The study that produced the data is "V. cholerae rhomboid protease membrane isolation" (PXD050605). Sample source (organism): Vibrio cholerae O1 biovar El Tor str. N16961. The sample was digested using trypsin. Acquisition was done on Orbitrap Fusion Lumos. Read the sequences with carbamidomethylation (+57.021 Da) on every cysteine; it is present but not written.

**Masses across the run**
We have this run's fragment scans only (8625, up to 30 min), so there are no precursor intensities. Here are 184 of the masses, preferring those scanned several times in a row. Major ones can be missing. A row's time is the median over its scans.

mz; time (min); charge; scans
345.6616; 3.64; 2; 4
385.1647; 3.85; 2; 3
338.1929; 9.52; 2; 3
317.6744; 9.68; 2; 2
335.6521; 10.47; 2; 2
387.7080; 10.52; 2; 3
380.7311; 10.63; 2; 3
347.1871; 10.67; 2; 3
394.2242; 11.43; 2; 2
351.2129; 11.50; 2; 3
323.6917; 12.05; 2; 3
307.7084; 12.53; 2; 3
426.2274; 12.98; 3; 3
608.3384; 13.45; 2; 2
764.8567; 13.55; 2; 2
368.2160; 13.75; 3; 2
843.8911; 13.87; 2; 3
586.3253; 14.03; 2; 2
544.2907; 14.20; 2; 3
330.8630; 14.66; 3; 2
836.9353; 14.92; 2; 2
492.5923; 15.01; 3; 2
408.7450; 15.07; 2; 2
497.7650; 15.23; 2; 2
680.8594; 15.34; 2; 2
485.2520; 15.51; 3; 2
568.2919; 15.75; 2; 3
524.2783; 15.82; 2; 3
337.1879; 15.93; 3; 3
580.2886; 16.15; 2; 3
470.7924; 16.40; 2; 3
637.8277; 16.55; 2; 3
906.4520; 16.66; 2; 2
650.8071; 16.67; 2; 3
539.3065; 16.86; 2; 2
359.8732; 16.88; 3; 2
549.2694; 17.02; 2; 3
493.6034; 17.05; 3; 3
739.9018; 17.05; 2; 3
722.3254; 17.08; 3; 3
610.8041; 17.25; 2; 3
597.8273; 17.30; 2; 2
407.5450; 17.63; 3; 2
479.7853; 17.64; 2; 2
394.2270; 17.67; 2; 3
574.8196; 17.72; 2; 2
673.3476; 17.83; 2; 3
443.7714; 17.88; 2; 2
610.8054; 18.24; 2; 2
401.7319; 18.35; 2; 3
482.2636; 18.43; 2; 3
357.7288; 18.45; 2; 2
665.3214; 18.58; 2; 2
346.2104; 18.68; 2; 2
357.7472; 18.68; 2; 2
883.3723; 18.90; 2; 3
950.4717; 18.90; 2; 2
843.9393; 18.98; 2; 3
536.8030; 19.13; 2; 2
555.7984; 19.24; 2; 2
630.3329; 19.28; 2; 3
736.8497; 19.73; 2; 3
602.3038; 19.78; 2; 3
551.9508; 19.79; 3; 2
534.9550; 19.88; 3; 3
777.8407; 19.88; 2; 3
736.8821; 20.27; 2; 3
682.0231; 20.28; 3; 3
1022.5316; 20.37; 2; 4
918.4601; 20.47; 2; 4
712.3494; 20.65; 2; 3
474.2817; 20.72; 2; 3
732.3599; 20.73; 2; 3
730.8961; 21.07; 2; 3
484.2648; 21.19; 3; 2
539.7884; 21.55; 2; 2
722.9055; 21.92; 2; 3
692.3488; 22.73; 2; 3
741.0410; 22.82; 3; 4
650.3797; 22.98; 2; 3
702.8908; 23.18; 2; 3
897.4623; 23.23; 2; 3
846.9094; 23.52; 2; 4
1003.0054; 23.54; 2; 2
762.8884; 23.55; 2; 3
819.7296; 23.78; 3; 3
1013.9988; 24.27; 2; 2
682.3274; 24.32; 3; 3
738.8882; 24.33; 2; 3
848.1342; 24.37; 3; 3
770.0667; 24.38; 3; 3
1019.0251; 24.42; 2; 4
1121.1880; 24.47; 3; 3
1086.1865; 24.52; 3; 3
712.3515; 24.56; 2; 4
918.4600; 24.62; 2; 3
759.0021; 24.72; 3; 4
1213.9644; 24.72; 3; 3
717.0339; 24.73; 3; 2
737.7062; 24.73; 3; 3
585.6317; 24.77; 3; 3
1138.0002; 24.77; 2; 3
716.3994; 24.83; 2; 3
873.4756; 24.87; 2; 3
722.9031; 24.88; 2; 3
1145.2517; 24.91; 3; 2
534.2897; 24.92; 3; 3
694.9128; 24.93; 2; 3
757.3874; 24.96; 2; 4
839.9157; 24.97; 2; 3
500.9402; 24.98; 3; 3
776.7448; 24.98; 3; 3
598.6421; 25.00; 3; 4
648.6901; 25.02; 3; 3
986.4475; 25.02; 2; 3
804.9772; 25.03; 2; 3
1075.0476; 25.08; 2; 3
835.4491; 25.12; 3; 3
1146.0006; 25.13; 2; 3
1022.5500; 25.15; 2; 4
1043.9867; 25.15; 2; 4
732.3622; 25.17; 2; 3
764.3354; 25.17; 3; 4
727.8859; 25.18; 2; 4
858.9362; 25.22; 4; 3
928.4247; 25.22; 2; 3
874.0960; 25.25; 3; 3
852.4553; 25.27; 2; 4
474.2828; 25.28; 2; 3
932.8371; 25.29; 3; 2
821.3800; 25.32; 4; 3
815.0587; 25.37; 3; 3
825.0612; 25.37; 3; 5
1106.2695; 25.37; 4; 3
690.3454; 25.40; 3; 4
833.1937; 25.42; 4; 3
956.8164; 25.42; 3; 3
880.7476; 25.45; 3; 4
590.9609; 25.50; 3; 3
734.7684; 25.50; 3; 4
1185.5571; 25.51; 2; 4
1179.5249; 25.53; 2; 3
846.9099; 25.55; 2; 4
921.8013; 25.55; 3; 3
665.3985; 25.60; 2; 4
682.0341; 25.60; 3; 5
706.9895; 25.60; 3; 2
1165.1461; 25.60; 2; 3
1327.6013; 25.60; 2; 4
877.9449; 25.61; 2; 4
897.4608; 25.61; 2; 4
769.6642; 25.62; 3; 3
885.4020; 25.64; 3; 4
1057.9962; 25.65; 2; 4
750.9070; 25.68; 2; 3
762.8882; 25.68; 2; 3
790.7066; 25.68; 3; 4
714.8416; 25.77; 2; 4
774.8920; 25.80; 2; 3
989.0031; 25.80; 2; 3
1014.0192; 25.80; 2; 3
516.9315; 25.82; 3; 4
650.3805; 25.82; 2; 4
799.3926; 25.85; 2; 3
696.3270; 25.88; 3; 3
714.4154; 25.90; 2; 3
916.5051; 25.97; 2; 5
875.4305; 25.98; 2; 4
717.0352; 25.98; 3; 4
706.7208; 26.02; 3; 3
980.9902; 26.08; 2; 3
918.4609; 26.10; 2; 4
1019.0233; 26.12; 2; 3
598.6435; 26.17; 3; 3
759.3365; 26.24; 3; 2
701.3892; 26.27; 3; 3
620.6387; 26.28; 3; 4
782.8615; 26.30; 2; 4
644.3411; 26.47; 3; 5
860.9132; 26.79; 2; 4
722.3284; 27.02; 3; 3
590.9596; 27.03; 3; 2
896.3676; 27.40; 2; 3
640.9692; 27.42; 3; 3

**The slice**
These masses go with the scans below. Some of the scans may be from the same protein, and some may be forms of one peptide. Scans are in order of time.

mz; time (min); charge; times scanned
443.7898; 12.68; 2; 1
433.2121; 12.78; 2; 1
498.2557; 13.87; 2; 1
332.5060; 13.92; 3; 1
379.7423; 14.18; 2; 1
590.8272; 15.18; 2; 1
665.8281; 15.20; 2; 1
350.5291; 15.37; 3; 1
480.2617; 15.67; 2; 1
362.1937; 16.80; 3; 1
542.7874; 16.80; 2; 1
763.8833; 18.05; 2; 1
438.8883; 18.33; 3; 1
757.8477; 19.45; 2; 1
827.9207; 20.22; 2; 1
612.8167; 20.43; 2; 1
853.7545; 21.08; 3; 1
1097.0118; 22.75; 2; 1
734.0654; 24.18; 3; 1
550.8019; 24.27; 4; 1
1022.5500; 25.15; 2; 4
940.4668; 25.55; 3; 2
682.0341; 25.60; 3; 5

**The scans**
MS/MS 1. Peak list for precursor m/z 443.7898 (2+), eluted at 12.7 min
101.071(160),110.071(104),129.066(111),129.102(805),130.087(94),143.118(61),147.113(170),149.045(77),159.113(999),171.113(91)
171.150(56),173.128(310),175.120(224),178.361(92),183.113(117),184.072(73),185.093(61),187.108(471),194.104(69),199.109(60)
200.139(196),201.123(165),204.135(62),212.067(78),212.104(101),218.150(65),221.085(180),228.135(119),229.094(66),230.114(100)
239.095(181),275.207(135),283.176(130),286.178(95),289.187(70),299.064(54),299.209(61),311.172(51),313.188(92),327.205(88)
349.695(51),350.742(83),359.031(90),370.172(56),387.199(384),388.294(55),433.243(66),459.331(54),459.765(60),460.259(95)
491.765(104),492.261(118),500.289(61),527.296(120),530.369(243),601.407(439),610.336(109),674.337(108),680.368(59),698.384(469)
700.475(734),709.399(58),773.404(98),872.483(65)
Marked peaks: {"y1-H2O": 129.102, "y1-NH3": 130.087, "y1": 147.113, "a2": 159.113, "b2": 187.108, "y2": 275.207, "b3": 286.178, "internal VAAA": 313.188, "internal AAAI": 327.205, "y7^2": 350.742, "y3": 388.294, "y4": 459.331, "y5": 530.369, "y6": 601.407, "y7": 700.475}
Best match: SVVAAAIKK, firm, 99%

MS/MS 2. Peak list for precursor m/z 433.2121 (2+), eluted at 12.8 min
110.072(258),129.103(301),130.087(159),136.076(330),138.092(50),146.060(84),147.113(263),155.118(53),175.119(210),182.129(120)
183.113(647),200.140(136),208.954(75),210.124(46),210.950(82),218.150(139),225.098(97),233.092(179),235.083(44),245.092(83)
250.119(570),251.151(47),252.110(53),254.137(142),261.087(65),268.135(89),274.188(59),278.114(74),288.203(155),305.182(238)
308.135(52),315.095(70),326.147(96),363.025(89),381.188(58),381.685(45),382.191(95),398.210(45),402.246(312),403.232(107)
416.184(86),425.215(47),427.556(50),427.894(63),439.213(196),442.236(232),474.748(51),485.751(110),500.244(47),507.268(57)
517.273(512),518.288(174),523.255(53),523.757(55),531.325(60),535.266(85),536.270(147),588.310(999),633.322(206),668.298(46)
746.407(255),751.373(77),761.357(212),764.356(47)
Marked peaks: {"Imm-Y": 136.076, "y1": 175.119, "a2": 250.119, "b2-NH3": 261.087, "y2": 274.188, "b2": 278.114, "y3": 402.246, "y4-NH3": 500.244, "y4": 517.273, "y5": 588.310, "y6": 751.373}
Best match: NYADQVR, firm, 99%

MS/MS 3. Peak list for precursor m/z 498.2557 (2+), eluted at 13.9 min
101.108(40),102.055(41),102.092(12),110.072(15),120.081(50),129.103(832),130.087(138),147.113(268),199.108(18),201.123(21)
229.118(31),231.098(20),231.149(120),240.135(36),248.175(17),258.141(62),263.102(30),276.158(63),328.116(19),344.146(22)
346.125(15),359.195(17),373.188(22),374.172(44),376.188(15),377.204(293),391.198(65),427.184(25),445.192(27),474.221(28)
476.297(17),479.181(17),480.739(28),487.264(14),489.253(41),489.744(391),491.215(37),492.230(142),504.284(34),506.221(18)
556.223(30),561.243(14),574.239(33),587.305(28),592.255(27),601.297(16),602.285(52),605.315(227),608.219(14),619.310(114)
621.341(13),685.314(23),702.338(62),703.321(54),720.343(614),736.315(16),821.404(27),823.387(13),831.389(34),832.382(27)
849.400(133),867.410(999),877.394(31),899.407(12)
Marked peaks: {"a1": 101.108, "Imm-E": 102.055, "Imm-F": 120.081, "y1-H2O": 129.103, "y1-NH3": 130.087, "y1": 147.113, "internal DI-CO": 201.123, "internal DI": 229.118, "internal TE": 231.098, "a2": 248.175, "internal FD": 263.102, "y2": 276.158, "internal DTE-H2O": 328.116, "internal DID": 344.146, "internal DTE": 346.125, "y3-H2O": 359.195, "b3-H2O": 373.188, "b3-NH3": 374.172, "internal FDI": 376.188, "y3": 377.204, "b3": 391.198, "internal DIDT": 445.192, "y4-H2O": 474.221, "prec-H2O^2": 489.253, "prec-NH3^2": 489.744, "internal FDID": 491.215, "y4": 492.230, "b4": 504.284, "y5-H2O": 587.305, "b5-H2O": 601.297, "b5-NH3": 602.285, "y5": 605.315, "b5": 619.310, "a7": 821.404, "b7-H2O": 831.389, "b7": 849.400, "y7": 867.410}
Best match: KFDIDTEK, firm, 99%

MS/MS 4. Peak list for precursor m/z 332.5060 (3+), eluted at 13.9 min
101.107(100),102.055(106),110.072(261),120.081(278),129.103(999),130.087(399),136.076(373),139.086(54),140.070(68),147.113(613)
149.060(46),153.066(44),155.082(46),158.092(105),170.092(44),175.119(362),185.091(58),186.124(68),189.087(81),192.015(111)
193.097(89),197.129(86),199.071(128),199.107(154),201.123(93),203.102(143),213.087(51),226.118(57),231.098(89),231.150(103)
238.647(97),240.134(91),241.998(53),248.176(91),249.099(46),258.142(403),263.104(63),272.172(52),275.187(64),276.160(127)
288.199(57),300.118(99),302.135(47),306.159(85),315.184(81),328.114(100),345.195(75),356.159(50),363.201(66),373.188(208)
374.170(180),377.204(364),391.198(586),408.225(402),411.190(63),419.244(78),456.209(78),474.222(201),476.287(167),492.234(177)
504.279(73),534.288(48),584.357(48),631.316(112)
The same neutral mass as scan 3, at another charge and at about the same time. Recurring here: scan 3's b3, b4, y1, y2, y3 and y4.
Marked peaks: {"a1": 101.107, "Imm-E": 102.055, "Imm-F": 120.081, "y1-H2O": 129.103, "y1-NH3": 130.087, "y1": 147.113, "a2": 248.176, "y2-H2O": 258.142, "y2": 276.160, "a3": 363.201, "b3-H2O": 373.188, "b3-NH3": 374.170, "y3": 377.204, "b3": 391.198, "y4-H2O": 474.222, "a4": 476.287, "y4": 492.234, "b4": 504.279}
Best match: KFDIDTEK, firm, 99%

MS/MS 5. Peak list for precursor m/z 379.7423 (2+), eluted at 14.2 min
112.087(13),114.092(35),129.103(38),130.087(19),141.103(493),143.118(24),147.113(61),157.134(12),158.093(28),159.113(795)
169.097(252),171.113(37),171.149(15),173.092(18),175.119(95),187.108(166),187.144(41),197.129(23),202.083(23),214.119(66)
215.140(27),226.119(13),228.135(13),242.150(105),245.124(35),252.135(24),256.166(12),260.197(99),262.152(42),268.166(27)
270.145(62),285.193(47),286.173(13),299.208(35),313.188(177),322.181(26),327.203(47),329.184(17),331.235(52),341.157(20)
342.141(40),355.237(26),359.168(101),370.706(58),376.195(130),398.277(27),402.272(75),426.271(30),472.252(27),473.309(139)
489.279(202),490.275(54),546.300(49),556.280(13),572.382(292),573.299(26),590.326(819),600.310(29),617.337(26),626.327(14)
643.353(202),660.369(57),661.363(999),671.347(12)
Against scan 1, the neutral mass is about 128.10 Da lighter. The peaks in common include scan 1's b2 and y1. Shifted by that mass: scan 1's y3 to 260.197 (y2 here), y4 to 331.235 (y3 here), y5 to 402.272 (y4 here), y6 to 473.309 (y5 here), y7 to 572.382 (y6 here).
Marked peaks: {"y1-H2O": 129.103, "y1-NH3": 130.087, "y1": 147.113, "a2": 159.113, "b2-H2O": 169.097, "b2": 187.108, "internal AAA": 214.119, "internal VAA": 242.150, "internal AAI": 256.166, "y2": 260.197, "b3-H2O": 268.166, "internal VAAA": 313.188, "internal AAAI": 327.203, "y3": 331.235, "y4": 402.272, "y5": 473.309, "y6": 572.382}
Best match: SVVAAAIK, firm, 99%

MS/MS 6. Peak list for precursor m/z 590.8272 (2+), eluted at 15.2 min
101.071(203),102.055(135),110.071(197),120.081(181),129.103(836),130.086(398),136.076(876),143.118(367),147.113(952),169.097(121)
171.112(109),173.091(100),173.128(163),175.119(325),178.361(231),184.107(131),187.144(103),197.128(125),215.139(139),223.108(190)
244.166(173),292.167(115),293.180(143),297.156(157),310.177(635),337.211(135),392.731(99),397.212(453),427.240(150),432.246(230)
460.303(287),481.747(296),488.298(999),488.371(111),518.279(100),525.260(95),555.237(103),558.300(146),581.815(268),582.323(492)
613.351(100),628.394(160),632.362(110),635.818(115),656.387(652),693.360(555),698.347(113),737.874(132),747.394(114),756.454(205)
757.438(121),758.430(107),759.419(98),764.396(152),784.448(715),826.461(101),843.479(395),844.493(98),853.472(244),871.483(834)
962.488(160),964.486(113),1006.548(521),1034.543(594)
Marked peaks: {"Imm-Q": 101.071, "Imm-F": 120.081, "y1-H2O": 129.103, "y1-NH3": 130.086, "Imm-Y": 136.076, "y1": 147.113, "internal PA": 169.097, "y2-H2O": 292.167, "b5^2": 293.180, "internal PAQ": 297.156, "y2": 310.177, "b7^2": 392.731, "y3": 397.212, "b8-H2O^2": 427.240, "a4": 460.303, "b4": 488.298, "y4": 525.260, "prec-H2O^2": 581.815, "prec-NH3^2": 582.323, "a6": 628.394, "b6": 656.387, "y6": 693.360, "a7": 756.454, "b7": 784.448, "b8-H2O": 853.472, "b8": 871.483, "y9-H2O": 1006.548, "b9": 1034.543}
Best match: RAFIPAQSYK, firm, 99%

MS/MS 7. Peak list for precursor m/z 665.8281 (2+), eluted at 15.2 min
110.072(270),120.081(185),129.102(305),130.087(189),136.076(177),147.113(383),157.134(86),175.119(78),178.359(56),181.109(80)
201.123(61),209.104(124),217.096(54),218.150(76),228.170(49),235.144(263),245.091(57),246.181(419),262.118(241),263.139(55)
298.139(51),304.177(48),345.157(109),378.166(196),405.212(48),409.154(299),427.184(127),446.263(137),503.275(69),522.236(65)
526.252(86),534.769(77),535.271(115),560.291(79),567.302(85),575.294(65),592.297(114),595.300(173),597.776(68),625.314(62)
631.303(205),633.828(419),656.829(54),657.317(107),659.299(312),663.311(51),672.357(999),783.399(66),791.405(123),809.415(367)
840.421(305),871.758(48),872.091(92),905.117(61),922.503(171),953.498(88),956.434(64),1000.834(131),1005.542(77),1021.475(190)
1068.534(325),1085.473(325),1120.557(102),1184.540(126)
Marked peaks: {"Imm-H": 110.072, "Imm-F": 120.081, "y1-H2O": 129.102, "y1-NH3": 130.087, "y1": 147.113, "y2-H2O": 228.170, "b2-NH3": 245.091, "y2": 246.181, "b2": 262.118, "internal PEA": 298.139, "b3-CH4SO": 345.157, "y7^2": 405.212, "b3": 409.154, "internal PEAE": 427.184, "y4": 446.263, "y9-CH4SO^2": 503.275, "b4": 522.236, "internal PEAEV": 526.252, "y9^2": 535.271, "y10-CH4SO^2": 560.291, "y10^2": 592.297, "b5-CH4SO": 595.300, "a5": 631.303, "prec-CH4SO^2": 633.828, "prec-NH3^2": 657.317, "b5": 659.299, "y6": 672.357, "y7-H2O": 791.405, "y7": 809.415, "y8": 922.503, "b8": 956.434, "y9-CH4SO": 1005.542, "b9-CH4SO": 1021.475, "b9": 1085.473, "b10": 1184.540}
Best match: FNM[+15.9949]LHPEAEVK, firm, 99%

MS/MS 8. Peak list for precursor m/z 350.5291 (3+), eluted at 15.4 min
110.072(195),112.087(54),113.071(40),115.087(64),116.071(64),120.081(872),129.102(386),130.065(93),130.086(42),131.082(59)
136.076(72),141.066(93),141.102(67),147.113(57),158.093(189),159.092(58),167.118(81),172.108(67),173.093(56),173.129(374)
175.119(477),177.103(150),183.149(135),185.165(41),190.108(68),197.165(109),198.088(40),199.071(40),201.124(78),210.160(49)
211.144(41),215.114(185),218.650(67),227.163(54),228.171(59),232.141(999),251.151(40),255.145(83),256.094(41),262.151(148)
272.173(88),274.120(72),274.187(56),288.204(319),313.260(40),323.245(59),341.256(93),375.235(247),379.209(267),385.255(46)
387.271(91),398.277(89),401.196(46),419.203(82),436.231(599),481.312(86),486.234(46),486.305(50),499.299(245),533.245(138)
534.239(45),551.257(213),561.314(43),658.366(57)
Marked peaks: {"Imm-R-NH3": 112.087, "Imm-F": 120.081, "y1-NH3": 158.093, "y1": 175.119, "y3^2": 190.108, "b2-H2O": 210.160, "b2-NH3": 211.144, "y2-NH3": 215.114, "b2": 228.171, "y2": 232.141, "a3": 313.260, "b3-H2O": 323.245, "b3": 341.256, "y3": 379.209, "b4": 398.277, "y4-NH3": 419.203, "y4": 436.231, "b5-H2O": 481.312, "y5-H2O": 533.245, "y5": 551.257}
Best match: KVLGTDGFGR, firm, 99%

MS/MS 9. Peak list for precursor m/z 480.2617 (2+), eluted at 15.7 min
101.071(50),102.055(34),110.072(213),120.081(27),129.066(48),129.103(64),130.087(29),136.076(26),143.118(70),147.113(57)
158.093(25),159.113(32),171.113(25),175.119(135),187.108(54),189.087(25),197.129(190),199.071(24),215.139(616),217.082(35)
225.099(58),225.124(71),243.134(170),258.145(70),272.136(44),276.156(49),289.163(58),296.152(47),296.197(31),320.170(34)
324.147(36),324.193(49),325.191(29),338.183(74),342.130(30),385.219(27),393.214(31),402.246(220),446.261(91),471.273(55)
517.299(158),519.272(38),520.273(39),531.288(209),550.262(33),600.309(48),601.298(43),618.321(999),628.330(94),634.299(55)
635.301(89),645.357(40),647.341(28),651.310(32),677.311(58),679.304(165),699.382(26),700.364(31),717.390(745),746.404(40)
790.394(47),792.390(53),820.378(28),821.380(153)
Marked peaks: {"a1": 102.055, "y1-NH3": 158.093, "internal VS-CO": 159.113, "y1": 175.119, "internal VS": 187.108, "internal SE-CO": 189.087, "internal SE-H2O": 199.071, "a2": 215.139, "internal SE": 217.082, "b2-H2O": 225.124, "b2": 243.134, "y2-NH3": 272.136, "y2": 289.163, "b3-H2O": 324.193, "y3-NH3": 385.219, "y3": 402.246, "y4": 531.288, "y5-H2O": 600.309, "y5-NH3": 601.298, "y5": 618.321, "y6-H2O": 699.382, "y6-NH3": 700.364, "y6": 717.390}
Best match: EIVSELNR, firm, 99%
Apparently also in the isolation window: ISHPDELQAGLEK (3+), giving y1 147.113, y2 276.156, b3 338.183, y4 446.261, y5 517.299, b5 550.262, y6 645.357, b6 679.304, b7 792.390

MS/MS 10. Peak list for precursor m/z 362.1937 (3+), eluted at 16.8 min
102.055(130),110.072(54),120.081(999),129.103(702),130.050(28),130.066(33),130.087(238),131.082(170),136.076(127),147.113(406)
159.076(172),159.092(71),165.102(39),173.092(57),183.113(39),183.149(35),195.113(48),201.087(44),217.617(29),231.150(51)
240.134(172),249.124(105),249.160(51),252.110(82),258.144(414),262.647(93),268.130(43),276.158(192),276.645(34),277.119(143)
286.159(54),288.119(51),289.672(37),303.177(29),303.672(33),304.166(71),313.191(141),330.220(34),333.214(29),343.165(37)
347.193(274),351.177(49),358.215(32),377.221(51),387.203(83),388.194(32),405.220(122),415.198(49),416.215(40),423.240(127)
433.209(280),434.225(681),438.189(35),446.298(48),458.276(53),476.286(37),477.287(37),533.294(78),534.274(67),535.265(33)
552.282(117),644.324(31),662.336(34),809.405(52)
Marked peaks: {"Imm-E": 102.055, "Imm-F": 120.081, "y1-H2O": 129.103, "y2-NH3^2": 130.066, "y1-NH3": 130.087, "internal SA-CO": 131.082, "y1": 147.113, "internal SA": 159.076, "internal AE-CO": 173.092, "internal AE": 201.087, "y4^2": 217.617, "internal FE-CO": 249.124, "y2-H2O": 258.144, "b4-NH3^2": 268.130, "y2": 276.158, "b4^2": 276.645, "internal FE": 277.119, "internal SAE": 288.119, "y3": 347.193, "y4-H2O": 416.215, "b3": 423.240, "y4": 434.225, "y5": 533.294, "b4-H2O": 534.274, "b4": 552.282, "y6-H2O": 644.324, "y6": 662.336}
Best match: FKFEVSAEK, firm, 99%

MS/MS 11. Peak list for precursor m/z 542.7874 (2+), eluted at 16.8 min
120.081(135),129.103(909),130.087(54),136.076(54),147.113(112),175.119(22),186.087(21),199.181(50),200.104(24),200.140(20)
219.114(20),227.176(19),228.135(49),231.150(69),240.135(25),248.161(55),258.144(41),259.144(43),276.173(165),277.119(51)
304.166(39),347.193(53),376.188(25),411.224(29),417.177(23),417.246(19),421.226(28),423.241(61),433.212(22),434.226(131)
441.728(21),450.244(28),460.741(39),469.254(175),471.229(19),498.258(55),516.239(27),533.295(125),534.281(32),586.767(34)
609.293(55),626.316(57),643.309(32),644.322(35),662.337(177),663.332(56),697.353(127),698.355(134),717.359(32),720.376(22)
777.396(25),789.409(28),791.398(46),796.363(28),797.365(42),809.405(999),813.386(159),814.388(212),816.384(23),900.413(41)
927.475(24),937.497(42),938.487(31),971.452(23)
The same neutral mass as scan 10, at another charge and at about the same time. Shared peaks include scan 10's b3, y1, y3, y4, y5 and y6.
Marked peaks: {"Imm-F": 120.081, "y1-H2O": 129.103, "y1-NH3": 130.087, "y1": 147.113, "y2-H2O": 258.144, "b2-NH3": 259.144, "b2": 276.173, "internal FE": 277.119, "y3": 347.193, "internal FEV": 376.188, "b3": 423.241, "y4": 434.226, "y8-NH3^2": 460.741, "y8^2": 469.254, "y5": 533.295, "y6-H2O": 644.322, "y6": 662.337, "b6-H2O": 720.376, "y8": 937.497}
Best match: FKFEVSAEK, firm, 99%
Apparently also in the isolation window: ANERIDNIAQSYTK (3+), giving b2 186.087, y2 248.161, y3 411.224, b4 471.229, y4 498.258, y5 626.316, y6 697.353, b7 813.386

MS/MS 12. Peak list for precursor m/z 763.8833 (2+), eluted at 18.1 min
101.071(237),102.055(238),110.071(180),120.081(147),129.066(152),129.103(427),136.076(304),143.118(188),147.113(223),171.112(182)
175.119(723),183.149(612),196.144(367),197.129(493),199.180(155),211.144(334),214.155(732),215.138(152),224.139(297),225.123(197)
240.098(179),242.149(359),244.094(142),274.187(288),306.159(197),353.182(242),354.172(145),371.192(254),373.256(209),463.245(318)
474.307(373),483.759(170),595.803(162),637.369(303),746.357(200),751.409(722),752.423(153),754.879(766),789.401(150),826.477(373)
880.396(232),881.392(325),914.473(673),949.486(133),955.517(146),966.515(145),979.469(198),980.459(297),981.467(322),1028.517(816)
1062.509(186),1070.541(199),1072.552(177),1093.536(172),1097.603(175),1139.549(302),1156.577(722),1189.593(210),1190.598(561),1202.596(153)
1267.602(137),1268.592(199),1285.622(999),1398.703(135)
Marked peaks: {"a1": 101.071, "Imm-E": 102.055, "Imm-Y": 136.076, "y1": 175.119, "a2": 214.155, "b2-H2O": 224.139, "b2-NH3": 225.123, "b2": 242.149, "y2": 274.187, "b3-H2O": 353.182, "b3": 371.192, "y3": 373.256, "y4": 474.307, "y5": 637.369, "y6": 751.409, "prec-H2O^2": 754.879, "y7": 914.473, "y8": 1028.517, "y9-NH3": 1139.549, "y9": 1156.577, "y10-H2O": 1267.602, "y10-NH3": 1268.592, "y10": 1285.622, "y11": 1398.703}
Best match: QLEQNYNYTVVR, firm, 99%

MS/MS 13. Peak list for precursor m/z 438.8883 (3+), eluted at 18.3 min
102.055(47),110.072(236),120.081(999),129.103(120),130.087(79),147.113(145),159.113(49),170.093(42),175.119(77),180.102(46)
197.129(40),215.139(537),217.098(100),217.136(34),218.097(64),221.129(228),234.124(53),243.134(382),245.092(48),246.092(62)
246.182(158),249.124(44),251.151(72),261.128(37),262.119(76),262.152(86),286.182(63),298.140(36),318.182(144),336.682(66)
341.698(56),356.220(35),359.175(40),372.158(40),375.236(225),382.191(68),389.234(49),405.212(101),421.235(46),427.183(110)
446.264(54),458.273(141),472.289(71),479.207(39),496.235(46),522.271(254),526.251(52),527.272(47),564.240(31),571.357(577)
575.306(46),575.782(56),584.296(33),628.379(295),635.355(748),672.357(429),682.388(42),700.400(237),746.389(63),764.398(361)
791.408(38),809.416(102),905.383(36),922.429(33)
Relative to scan 7, the neutral mass is about 16.00 Da lighter. Shared peaks include that scan's b2, y1, y2, y4, y6, y7 and y7^2. Moved by the same mass, divided by the ion's charge: scan 7's y9^2 to 527.272, y10^2 to 584.296.
Marked peaks: {"Imm-E": 102.055, "Imm-H": 110.072, "Imm-F": 120.081, "y1-H2O": 129.103, "y1-NH3": 130.087, "y1": 147.113, "a2": 234.124, "b2-NH3": 245.092, "y2": 246.182, "b2": 262.119, "internal PEA": 298.140, "y6^2": 336.682, "internal NML": 359.175, "internal MLH": 382.191, "y7^2": 405.212, "internal PEAE": 427.183, "y4": 446.264, "internal NMLH": 496.235, "internal PEAEV": 526.251, "y9^2": 527.272, "y5": 575.306, "y10^2": 584.296, "y6": 672.357, "y7-H2O": 791.408, "y7": 809.416, "b8-H2O": 922.429}
Best match: FNMLHPEAEVK, firm, 99%

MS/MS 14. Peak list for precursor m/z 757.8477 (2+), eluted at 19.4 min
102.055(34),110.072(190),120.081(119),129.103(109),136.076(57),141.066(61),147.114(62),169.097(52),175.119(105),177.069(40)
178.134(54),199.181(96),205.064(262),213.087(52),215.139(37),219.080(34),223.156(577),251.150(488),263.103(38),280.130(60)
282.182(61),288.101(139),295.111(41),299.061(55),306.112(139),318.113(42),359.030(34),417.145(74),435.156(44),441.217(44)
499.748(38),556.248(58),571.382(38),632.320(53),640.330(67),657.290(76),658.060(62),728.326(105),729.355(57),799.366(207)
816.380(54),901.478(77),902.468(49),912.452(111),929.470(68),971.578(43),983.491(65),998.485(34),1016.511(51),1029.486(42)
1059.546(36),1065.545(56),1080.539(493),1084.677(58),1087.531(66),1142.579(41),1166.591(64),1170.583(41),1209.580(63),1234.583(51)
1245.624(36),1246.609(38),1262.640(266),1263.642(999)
Marked peaks: {"Imm-E": 102.055, "y1-H2O": 129.103, "Imm-Y": 136.076, "b2-CH4SO": 141.066, "y1": 147.114, "a2": 177.069, "b2": 205.064, "internal PAI": 282.182, "b3-H2O": 288.101, "b3": 306.112, "b4-H2O": 417.145, "b4": 435.156, "y3": 441.217, "y4": 556.248, "y5": 657.290, "y6": 728.326, "y7": 799.366, "y8": 912.452, "y9": 983.491, "y10": 1080.539, "y11": 1209.580}
Best match: M[+15.9949]GTEPAIAATDYMK, firm, 99%

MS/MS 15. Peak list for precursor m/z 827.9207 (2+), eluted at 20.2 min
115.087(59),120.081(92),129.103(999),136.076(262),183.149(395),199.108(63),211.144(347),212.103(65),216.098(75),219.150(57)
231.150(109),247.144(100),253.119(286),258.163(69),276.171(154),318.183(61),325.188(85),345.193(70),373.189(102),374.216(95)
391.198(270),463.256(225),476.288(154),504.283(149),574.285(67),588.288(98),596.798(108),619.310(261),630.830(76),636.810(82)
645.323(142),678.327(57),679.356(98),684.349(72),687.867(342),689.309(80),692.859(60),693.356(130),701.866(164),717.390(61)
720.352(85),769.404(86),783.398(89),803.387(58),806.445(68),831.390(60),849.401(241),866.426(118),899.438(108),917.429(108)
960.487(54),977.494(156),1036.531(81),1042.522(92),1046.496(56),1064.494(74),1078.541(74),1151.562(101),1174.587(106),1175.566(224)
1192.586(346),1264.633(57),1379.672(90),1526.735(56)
Compared with scan 3, the neutral mass is about 659.33 Da heavier. Shared peaks include that scan's b3, b4, b5 and b7. Moved by the same mass: scan 3's y1 to 806.445 (y7 here), y3 to 1036.531 (y9 here), y4 to 1151.562 (y10 here), y5 to 1264.633 (y11 here), y7 to 1526.735 (y13 here).
Marked peaks: {"Imm-F": 120.081, "Imm-Y": 136.076, "internal PL-CO": 183.149, "internal PL": 211.144, "internal NP": 212.103, "internal TN": 216.098, "y2": 253.119, "b2-H2O": 258.163, "b2": 276.171, "internal NPL": 325.188, "b3-H2O": 373.189, "b3": 391.198, "y4": 463.256, "a4": 476.288, "b4": 504.283, "b10-NH3^2": 588.288, "b10^2": 596.798, "b5": 619.310, "b11-NH3^2": 636.810, "b11^2": 645.323, "b12-H2O^2": 692.859, "b12-NH3^2": 693.356, "b12^2": 701.866, "b6": 720.352, "b13^2": 783.398, "y7": 806.445, "b7-H2O": 831.390, "b7": 849.401, "b8": 977.494, "y9": 1036.531, "b9": 1078.541, "y10": 1151.562, "b10-NH3": 1175.566, "b10": 1192.586, "y11": 1264.633, "y12": 1379.672, "y13": 1526.735}
Best match: KFDIDTEKTNPLYA, firm, 99%

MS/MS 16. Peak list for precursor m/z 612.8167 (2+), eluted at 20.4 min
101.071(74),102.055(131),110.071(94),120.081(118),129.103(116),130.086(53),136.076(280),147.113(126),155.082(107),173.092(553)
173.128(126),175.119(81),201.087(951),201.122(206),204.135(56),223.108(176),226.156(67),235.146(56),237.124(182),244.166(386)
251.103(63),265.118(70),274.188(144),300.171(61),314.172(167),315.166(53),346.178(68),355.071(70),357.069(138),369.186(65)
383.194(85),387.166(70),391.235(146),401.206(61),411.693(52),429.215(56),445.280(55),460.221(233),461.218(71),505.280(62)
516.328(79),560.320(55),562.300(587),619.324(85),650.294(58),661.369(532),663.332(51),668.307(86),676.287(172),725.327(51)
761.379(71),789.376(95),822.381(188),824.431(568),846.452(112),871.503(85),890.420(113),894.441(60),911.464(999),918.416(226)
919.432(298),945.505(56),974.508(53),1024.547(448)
Marked peaks: {"Imm-E": 102.055, "Imm-F": 120.081, "y1-H2O": 129.103, "y1-NH3": 130.086, "Imm-Y": 136.076, "y1": 147.113, "a2": 173.092, "b2": 201.087, "internal SY-CO": 223.108, "y2-H2O": 226.156, "y2": 244.166, "internal SY": 251.103, "b3": 314.172, "b4-H2O": 383.194, "y3": 391.235, "b4": 401.206, "y4": 505.280, "y5": 562.300, "y6": 661.369, "b6": 663.332, "y7": 824.431, "y8-NH3": 894.441, "y8": 911.464, "y9": 1024.547}
Best match: AELSYVGNFPK, firm, 99%

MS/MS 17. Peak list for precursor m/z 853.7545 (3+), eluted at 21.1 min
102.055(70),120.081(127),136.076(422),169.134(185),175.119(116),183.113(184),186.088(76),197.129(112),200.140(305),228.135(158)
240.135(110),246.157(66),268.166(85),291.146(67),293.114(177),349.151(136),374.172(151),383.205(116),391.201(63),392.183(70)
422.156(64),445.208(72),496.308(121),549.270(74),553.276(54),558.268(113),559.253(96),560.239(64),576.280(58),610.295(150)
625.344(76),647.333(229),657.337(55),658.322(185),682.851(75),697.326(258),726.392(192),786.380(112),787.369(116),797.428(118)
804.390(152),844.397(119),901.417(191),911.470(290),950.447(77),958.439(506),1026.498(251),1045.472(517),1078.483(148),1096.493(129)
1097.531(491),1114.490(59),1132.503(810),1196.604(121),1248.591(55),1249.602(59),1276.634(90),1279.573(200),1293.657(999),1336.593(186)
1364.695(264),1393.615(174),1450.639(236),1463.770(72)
Marked peaks: {"Imm-E": 102.055, "Imm-Y": 136.076, "internal PV-CO": 169.134, "y1": 175.119, "internal AN": 186.088, "internal PV": 197.129, "a2": 200.140, "b2": 228.135, "y2": 246.157, "internal VAP": 268.166, "internal EY": 293.114, "internal YAN": 349.151, "b3-NH3": 374.172, "b3": 391.201, "internal VEY": 392.183, "internal EYE": 422.156, "b4-NH3": 445.208, "y10^2": 549.270, "b5-H2O": 558.268, "b5-NH3": 559.253, "b5": 576.280, "y5": 625.344, "y12^2": 647.333, "b6-H2O": 657.337, "b6-NH3": 658.322, "y13^2": 682.851, "y6": 726.392, "b7-H2O": 786.380, "b7-NH3": 787.369, "y7": 797.428, "b7": 804.390, "y8": 911.470, "y9": 1026.498, "b9-H2O": 1078.483, "b9": 1096.493, "y10": 1097.531, "y11": 1196.604, "b11-H2O": 1248.591, "b11-H2O isotope": 1249.602, "y12-NH3": 1276.634, "y12": 1293.657, "y13": 1364.695, "y14": 1463.770}
Best match: QVYANVEYEVAPVADNATELHAR, firm, 99%
Apparently also in the isolation window: GSLGGGFSSGGFSGGSFSR (2+), giving y5 553.276, y6 610.295, y7 697.326, y8 844.397, y9 901.417, y10 958.439, y11 1045.472, y12 1132.503, y13 1279.573, y14 1336.593, y15 1393.615, y16 1450.639

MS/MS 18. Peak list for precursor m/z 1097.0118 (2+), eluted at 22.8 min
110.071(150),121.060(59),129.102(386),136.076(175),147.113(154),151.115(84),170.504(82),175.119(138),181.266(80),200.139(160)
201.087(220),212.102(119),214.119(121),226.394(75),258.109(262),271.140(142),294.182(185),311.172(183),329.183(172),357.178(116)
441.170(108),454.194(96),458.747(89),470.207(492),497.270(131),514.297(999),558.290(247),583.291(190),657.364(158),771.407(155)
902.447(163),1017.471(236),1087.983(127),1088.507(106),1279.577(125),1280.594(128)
Marked peaks: {"y1-H2O": 129.102, "Imm-Y": 136.076, "y1": 147.113, "b2": 201.087, "b3": 258.109, "internal GVN": 271.140, "y2": 294.182, "a4": 329.183, "b4": 357.178, "b5-NH3": 454.194, "y4": 558.290, "y5": 657.364, "y6": 771.407, "y7": 902.447, "y8": 1017.471, "prec-NH3^2": 1088.507}
Best match: AEGVNIENSYVDMNVTYFK, firm, 99%

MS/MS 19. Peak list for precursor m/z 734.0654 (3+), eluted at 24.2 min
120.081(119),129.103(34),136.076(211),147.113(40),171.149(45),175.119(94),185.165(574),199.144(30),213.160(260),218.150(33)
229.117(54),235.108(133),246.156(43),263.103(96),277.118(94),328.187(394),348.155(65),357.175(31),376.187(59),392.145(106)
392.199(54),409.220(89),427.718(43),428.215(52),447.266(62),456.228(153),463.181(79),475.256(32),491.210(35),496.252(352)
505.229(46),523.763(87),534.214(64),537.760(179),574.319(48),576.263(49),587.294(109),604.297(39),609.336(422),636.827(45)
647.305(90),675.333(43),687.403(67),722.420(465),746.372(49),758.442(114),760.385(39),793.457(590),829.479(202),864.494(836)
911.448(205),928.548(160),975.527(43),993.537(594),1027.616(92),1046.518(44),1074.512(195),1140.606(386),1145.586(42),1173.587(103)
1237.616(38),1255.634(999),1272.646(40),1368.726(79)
Marked peaks: {"Imm-F": 120.081, "y1-H2O": 129.103, "Imm-Y": 136.076, "y1": 147.113, "y2": 218.150, "internal LNE": 357.175, "internal FEV": 376.187, "b6^2": 392.199, "b7^2": 427.718, "internal ALNE": 428.215, "b8^2": 456.228, "b9^2": 537.760, "y5": 574.319, "b10^2": 587.294, "b11^2": 636.827, "y6": 687.403, "y7": 758.442, "y8": 829.479, "b8": 911.448, "y9": 928.548, "y10": 1027.616, "a9": 1046.518, "b9": 1074.512, "a10": 1145.586, "b10": 1173.587, "b11-NH3": 1255.634, "b11": 1272.646}
Best match: RHFEVNAGYVVVAALNELAK, firm, 99%
Apparently also in the isolation window: VLDFEAALLSYAR (2+), giving y1 175.119, b2 213.160, y2 246.156, b3 328.187, y3 409.220, b4 475.256, y4 496.252, b5 604.297, y5 609.336, b6 675.333, y6 722.420, b7 746.372, y7 793.457, y8 864.494, y9 993.537, y10 1140.606, y12 1368.726

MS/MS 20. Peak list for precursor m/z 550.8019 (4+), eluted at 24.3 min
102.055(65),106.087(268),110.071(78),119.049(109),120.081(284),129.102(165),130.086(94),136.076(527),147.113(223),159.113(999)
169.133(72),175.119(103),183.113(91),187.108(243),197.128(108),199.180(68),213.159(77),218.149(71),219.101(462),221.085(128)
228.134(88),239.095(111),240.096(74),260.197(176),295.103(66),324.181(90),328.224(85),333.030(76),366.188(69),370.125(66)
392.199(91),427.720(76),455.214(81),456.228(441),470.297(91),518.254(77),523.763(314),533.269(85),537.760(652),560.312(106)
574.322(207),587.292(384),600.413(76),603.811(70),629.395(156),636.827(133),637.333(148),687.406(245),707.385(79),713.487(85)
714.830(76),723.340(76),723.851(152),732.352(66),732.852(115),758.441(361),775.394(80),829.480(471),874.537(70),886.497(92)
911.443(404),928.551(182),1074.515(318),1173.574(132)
Same neutral mass as scan 19, in a different charge state and at about the same time. Shared peaks include that scan's b11^2, y1, y2, y5, y6, y7, y8 and y9.
Marked peaks: {"Imm-E": 102.055, "Imm-H": 110.071, "Imm-F": 120.081, "y1-H2O": 129.102, "y1-NH3": 130.086, "Imm-Y": 136.076, "y1": 147.113, "y2": 218.149, "internal LN": 228.134, "b6^2": 392.199, "b7^2": 427.720, "b8^2": 456.228, "b9^2": 537.760, "y5": 574.322, "b10^2": 587.292, "b11^2": 636.827, "b11^2 isotope": 637.333, "y6": 687.406, "y7": 758.441, "y8": 829.480, "b8": 911.443, "y9": 928.551, "b9": 1074.515, "b10": 1173.574}
Best match: RHFEVNAGYVVVAALNELAK, firm, 99%

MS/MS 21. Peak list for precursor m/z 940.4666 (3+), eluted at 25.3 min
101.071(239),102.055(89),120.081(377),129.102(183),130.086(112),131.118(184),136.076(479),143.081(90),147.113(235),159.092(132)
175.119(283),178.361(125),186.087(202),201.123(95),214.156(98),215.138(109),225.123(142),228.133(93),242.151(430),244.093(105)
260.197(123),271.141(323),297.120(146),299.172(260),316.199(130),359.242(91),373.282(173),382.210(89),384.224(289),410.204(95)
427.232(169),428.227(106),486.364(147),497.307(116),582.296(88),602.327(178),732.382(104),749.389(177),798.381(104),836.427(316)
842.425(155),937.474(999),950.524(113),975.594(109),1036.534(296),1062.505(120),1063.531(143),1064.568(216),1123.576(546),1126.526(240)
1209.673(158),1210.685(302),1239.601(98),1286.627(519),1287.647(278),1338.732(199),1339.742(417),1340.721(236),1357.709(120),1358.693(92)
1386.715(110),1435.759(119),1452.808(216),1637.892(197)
Marked peaks: {"Imm-Q": 101.071, "Imm-E": 102.055, "Imm-F": 120.081, "Imm-Y": 136.076, "b2": 143.081, "y1": 175.119, "internal LS": 201.123, "internal GVA": 228.133, "internal NE": 244.093, "b3": 271.141, "y3": 359.242, "b4": 384.224, "y7-NH3^2": 410.204, "b5": 497.307, "y5": 602.327, "y6": 749.389, "y7": 836.427, "b8": 842.425, "y8": 937.474, "y9": 1036.534, "b10": 1062.505, "y10": 1123.576, "y11": 1286.627}
Best match: AAQILSEEYGVASDVYSVTSFNELAR, firm, 99%
Apparently also in the isolation window: LQGQIESFDQFVILLK (2+), giving y1 147.113, b2 242.151, y2 260.197, b3 299.172, y3 373.282, b4 427.232, y4 486.364, y11 1338.732

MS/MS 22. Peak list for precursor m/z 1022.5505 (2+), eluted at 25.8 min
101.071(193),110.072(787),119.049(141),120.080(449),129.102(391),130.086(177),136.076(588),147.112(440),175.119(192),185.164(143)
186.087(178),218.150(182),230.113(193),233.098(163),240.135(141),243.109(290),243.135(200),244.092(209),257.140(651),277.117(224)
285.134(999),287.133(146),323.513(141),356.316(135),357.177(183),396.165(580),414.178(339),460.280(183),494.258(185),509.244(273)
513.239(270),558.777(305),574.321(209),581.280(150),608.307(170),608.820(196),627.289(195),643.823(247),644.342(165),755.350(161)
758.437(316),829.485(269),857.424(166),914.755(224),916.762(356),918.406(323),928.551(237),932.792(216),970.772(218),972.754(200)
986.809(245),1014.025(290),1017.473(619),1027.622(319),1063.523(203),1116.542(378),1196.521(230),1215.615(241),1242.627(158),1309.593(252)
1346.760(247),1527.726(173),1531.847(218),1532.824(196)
Relative to scan 19, the neutral mass is about 156.09 Da lighter. Recurring here: that scan's y1, y2, y5, y7, y8, y9 and y10. Moved by the same mass, divided by the ion's charge: that scan's b8 to 755.350 (b7 here), b9 to 918.406 (b8 here), b10^2 to 509.244 (b9^2 here), b11 to 1116.542 (b10 here), b11^2 to 558.777 (b10^2 here).
Marked peaks: {"Imm-H": 110.072, "Imm-F": 120.080, "y1-H2O": 129.102, "y1-NH3": 130.086, "Imm-Y": 136.076, "y1": 147.112, "internal NA": 186.087, "y2": 218.150, "internal NAG": 243.109, "internal EL": 243.135, "internal NE": 244.092, "a2": 257.140, "internal FE": 277.117, "b2": 285.134, "internal LNE": 357.177, "b3-H2O": 396.165, "b3": 414.178, "y4": 460.280, "b9^2": 509.244, "b4": 513.239, "b10^2": 558.777, "y5": 574.321, "b11^2": 608.307, "b5": 627.289, "b12^2": 643.823, "b7": 755.350, "y7": 758.437, "y8": 829.485, "b16^2": 857.424, "b8": 918.406, "y9": 928.551, "prec-NH3^2": 1014.025, "b9": 1017.473, "y10": 1027.622, "b10": 1116.542, "b11": 1215.615, "y13": 1346.760, "y15": 1531.847}
Best match: HFEVNAGYVVVAALNELAK, firm, 99%

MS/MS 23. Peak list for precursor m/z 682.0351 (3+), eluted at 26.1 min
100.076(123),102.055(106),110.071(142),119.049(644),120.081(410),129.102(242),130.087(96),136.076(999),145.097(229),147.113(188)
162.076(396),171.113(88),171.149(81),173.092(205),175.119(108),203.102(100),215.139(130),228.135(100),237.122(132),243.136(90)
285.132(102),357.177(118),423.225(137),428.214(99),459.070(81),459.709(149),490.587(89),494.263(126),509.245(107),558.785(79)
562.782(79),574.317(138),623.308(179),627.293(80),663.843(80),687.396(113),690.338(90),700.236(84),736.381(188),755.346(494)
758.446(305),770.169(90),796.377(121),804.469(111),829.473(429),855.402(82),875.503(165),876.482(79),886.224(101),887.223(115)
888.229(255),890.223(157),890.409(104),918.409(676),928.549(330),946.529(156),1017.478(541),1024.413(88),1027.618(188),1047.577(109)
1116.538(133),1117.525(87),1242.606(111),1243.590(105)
Same neutral mass as scan 22, at another charge and at about the same time. Shared peaks include that scan's b10, b10^2, y1, y5, y7, y8, y9 and y10.
Marked peaks: {"Imm-E": 102.055, "Imm-H": 110.071, "Imm-F": 120.081, "y1-H2O": 129.102, "y1-NH3": 130.087, "Imm-Y": 136.076, "y1": 147.113, "internal VA": 171.113, "internal EL-CO": 215.139, "internal LN": 228.135, "internal EL": 243.136, "b2": 285.132, "internal LNE": 357.177, "internal ALNE": 428.214, "b8^2": 459.709, "b9^2": 509.245, "b10^2": 558.785, "y5": 574.317, "b5": 627.293, "y6": 687.396, "b7": 755.346, "y7": 758.446, "y8": 829.473, "a8": 890.409, "b8": 918.409, "y9": 928.549, "b9": 1017.478, "y10": 1027.618, "b10": 1116.538}
Best match: HFEVNAGYVVVAALNELAK, firm, 99%

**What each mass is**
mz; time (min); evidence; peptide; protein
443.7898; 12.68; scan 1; SVVAAAIKK; Pyruvate dehydrogenase E1 component (Q9KPF4)
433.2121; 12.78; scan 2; NYADQVR; Pyruvate dehydrogenase E1 component (Q9KPF4)
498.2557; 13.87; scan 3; KFDIDTEK; Pyruvate dehydrogenase E1 component (Q9KPF4)
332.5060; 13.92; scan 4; KFDIDTEK; Pyruvate dehydrogenase E1 component (Q9KPF4)
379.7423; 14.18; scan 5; SVVAAAIK; Pyruvate dehydrogenase E1 component (Q9KPF4)
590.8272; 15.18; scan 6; RAFIPAQSYK; Pyruvate dehydrogenase E1 component (Q9KPF4)
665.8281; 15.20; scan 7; FNM[+15.9949]LHPEAEVK; Pyruvate dehydrogenase E1 component (Q9KPF4)
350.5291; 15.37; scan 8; KVLGTDGFGR; Pyruvate dehydrogenase E1 component (Q9KPF4)
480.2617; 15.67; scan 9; EIVSELNR; hslU
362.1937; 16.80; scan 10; FKFEVSAEK; Uncharacterized protein (Q9KL30)
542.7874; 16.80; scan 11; FKFEVSAEK; Uncharacterized protein (Q9KL30)
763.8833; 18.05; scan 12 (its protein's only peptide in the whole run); QLEQNYNYTVVR; cytochrome-c oxidase (Q9KS19) (rests on one peptide)
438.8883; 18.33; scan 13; FNMLHPEAEVK; Pyruvate dehydrogenase E1 component (Q9KPF4)
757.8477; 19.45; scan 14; M[+15.9949]GTEPAIAATDYMK; Pyruvate dehydrogenase E1 component (Q9KPF4)
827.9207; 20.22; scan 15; KFDIDTEKTNPLYA; Pyruvate dehydrogenase E1 component (Q9KPF4)
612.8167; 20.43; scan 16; AELSYVGNFPK; Lipoprotein (Q9KTC9)
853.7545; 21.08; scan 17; QVYANVEYEVAPVADNATELHAR; Uncharacterized protein (Q9KL30)
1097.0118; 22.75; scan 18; AEGVNIENSYVDMNVTYFK; Lipoprotein (Q9KTC9)
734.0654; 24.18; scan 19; RHFEVNAGYVVVAALNELAK; Pyruvate dehydrogenase E1 component (Q9KPF4)
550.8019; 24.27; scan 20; RHFEVNAGYVVVAALNELAK; Pyruvate dehydrogenase E1 component (Q9KPF4)
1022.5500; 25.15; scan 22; HFEVNAGYVVVAALNELAK; Pyruvate dehydrogenase E1 component (Q9KPF4)
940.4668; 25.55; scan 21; AAQILSEEYGVASDVYSVTSFNELAR; Pyruvate dehydrogenase E1 component (Q9KPF4)
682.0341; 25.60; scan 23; HFEVNAGYVVVAALNELAK; Pyruvate dehydrogenase E1 component (Q9KPF4)

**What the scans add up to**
- Scans 1, 2, 3, 4, 5, 6, 7, 8, 13, 14, 15, 19, 20, 21, 22 and 23: 12 peptides of Pyruvate dehydrogenase E1 component (VC_2414, Q9KPF4). These scans cover residues 741-766, 774-784, 792-830, 839-858 and 865-886 of its 886 residues.
- Scans 10, 11 and 17: 2 peptides of Uncharacterized protein (VC_A0919, Q9KL30). These scans cover residues 57-88 of its 100 residues.
- Scans 16 and 18: 2 peptides of Lipoprotein (VC_0973, Q9KTC9). These scans cover residues 65-94 of its 271 residues.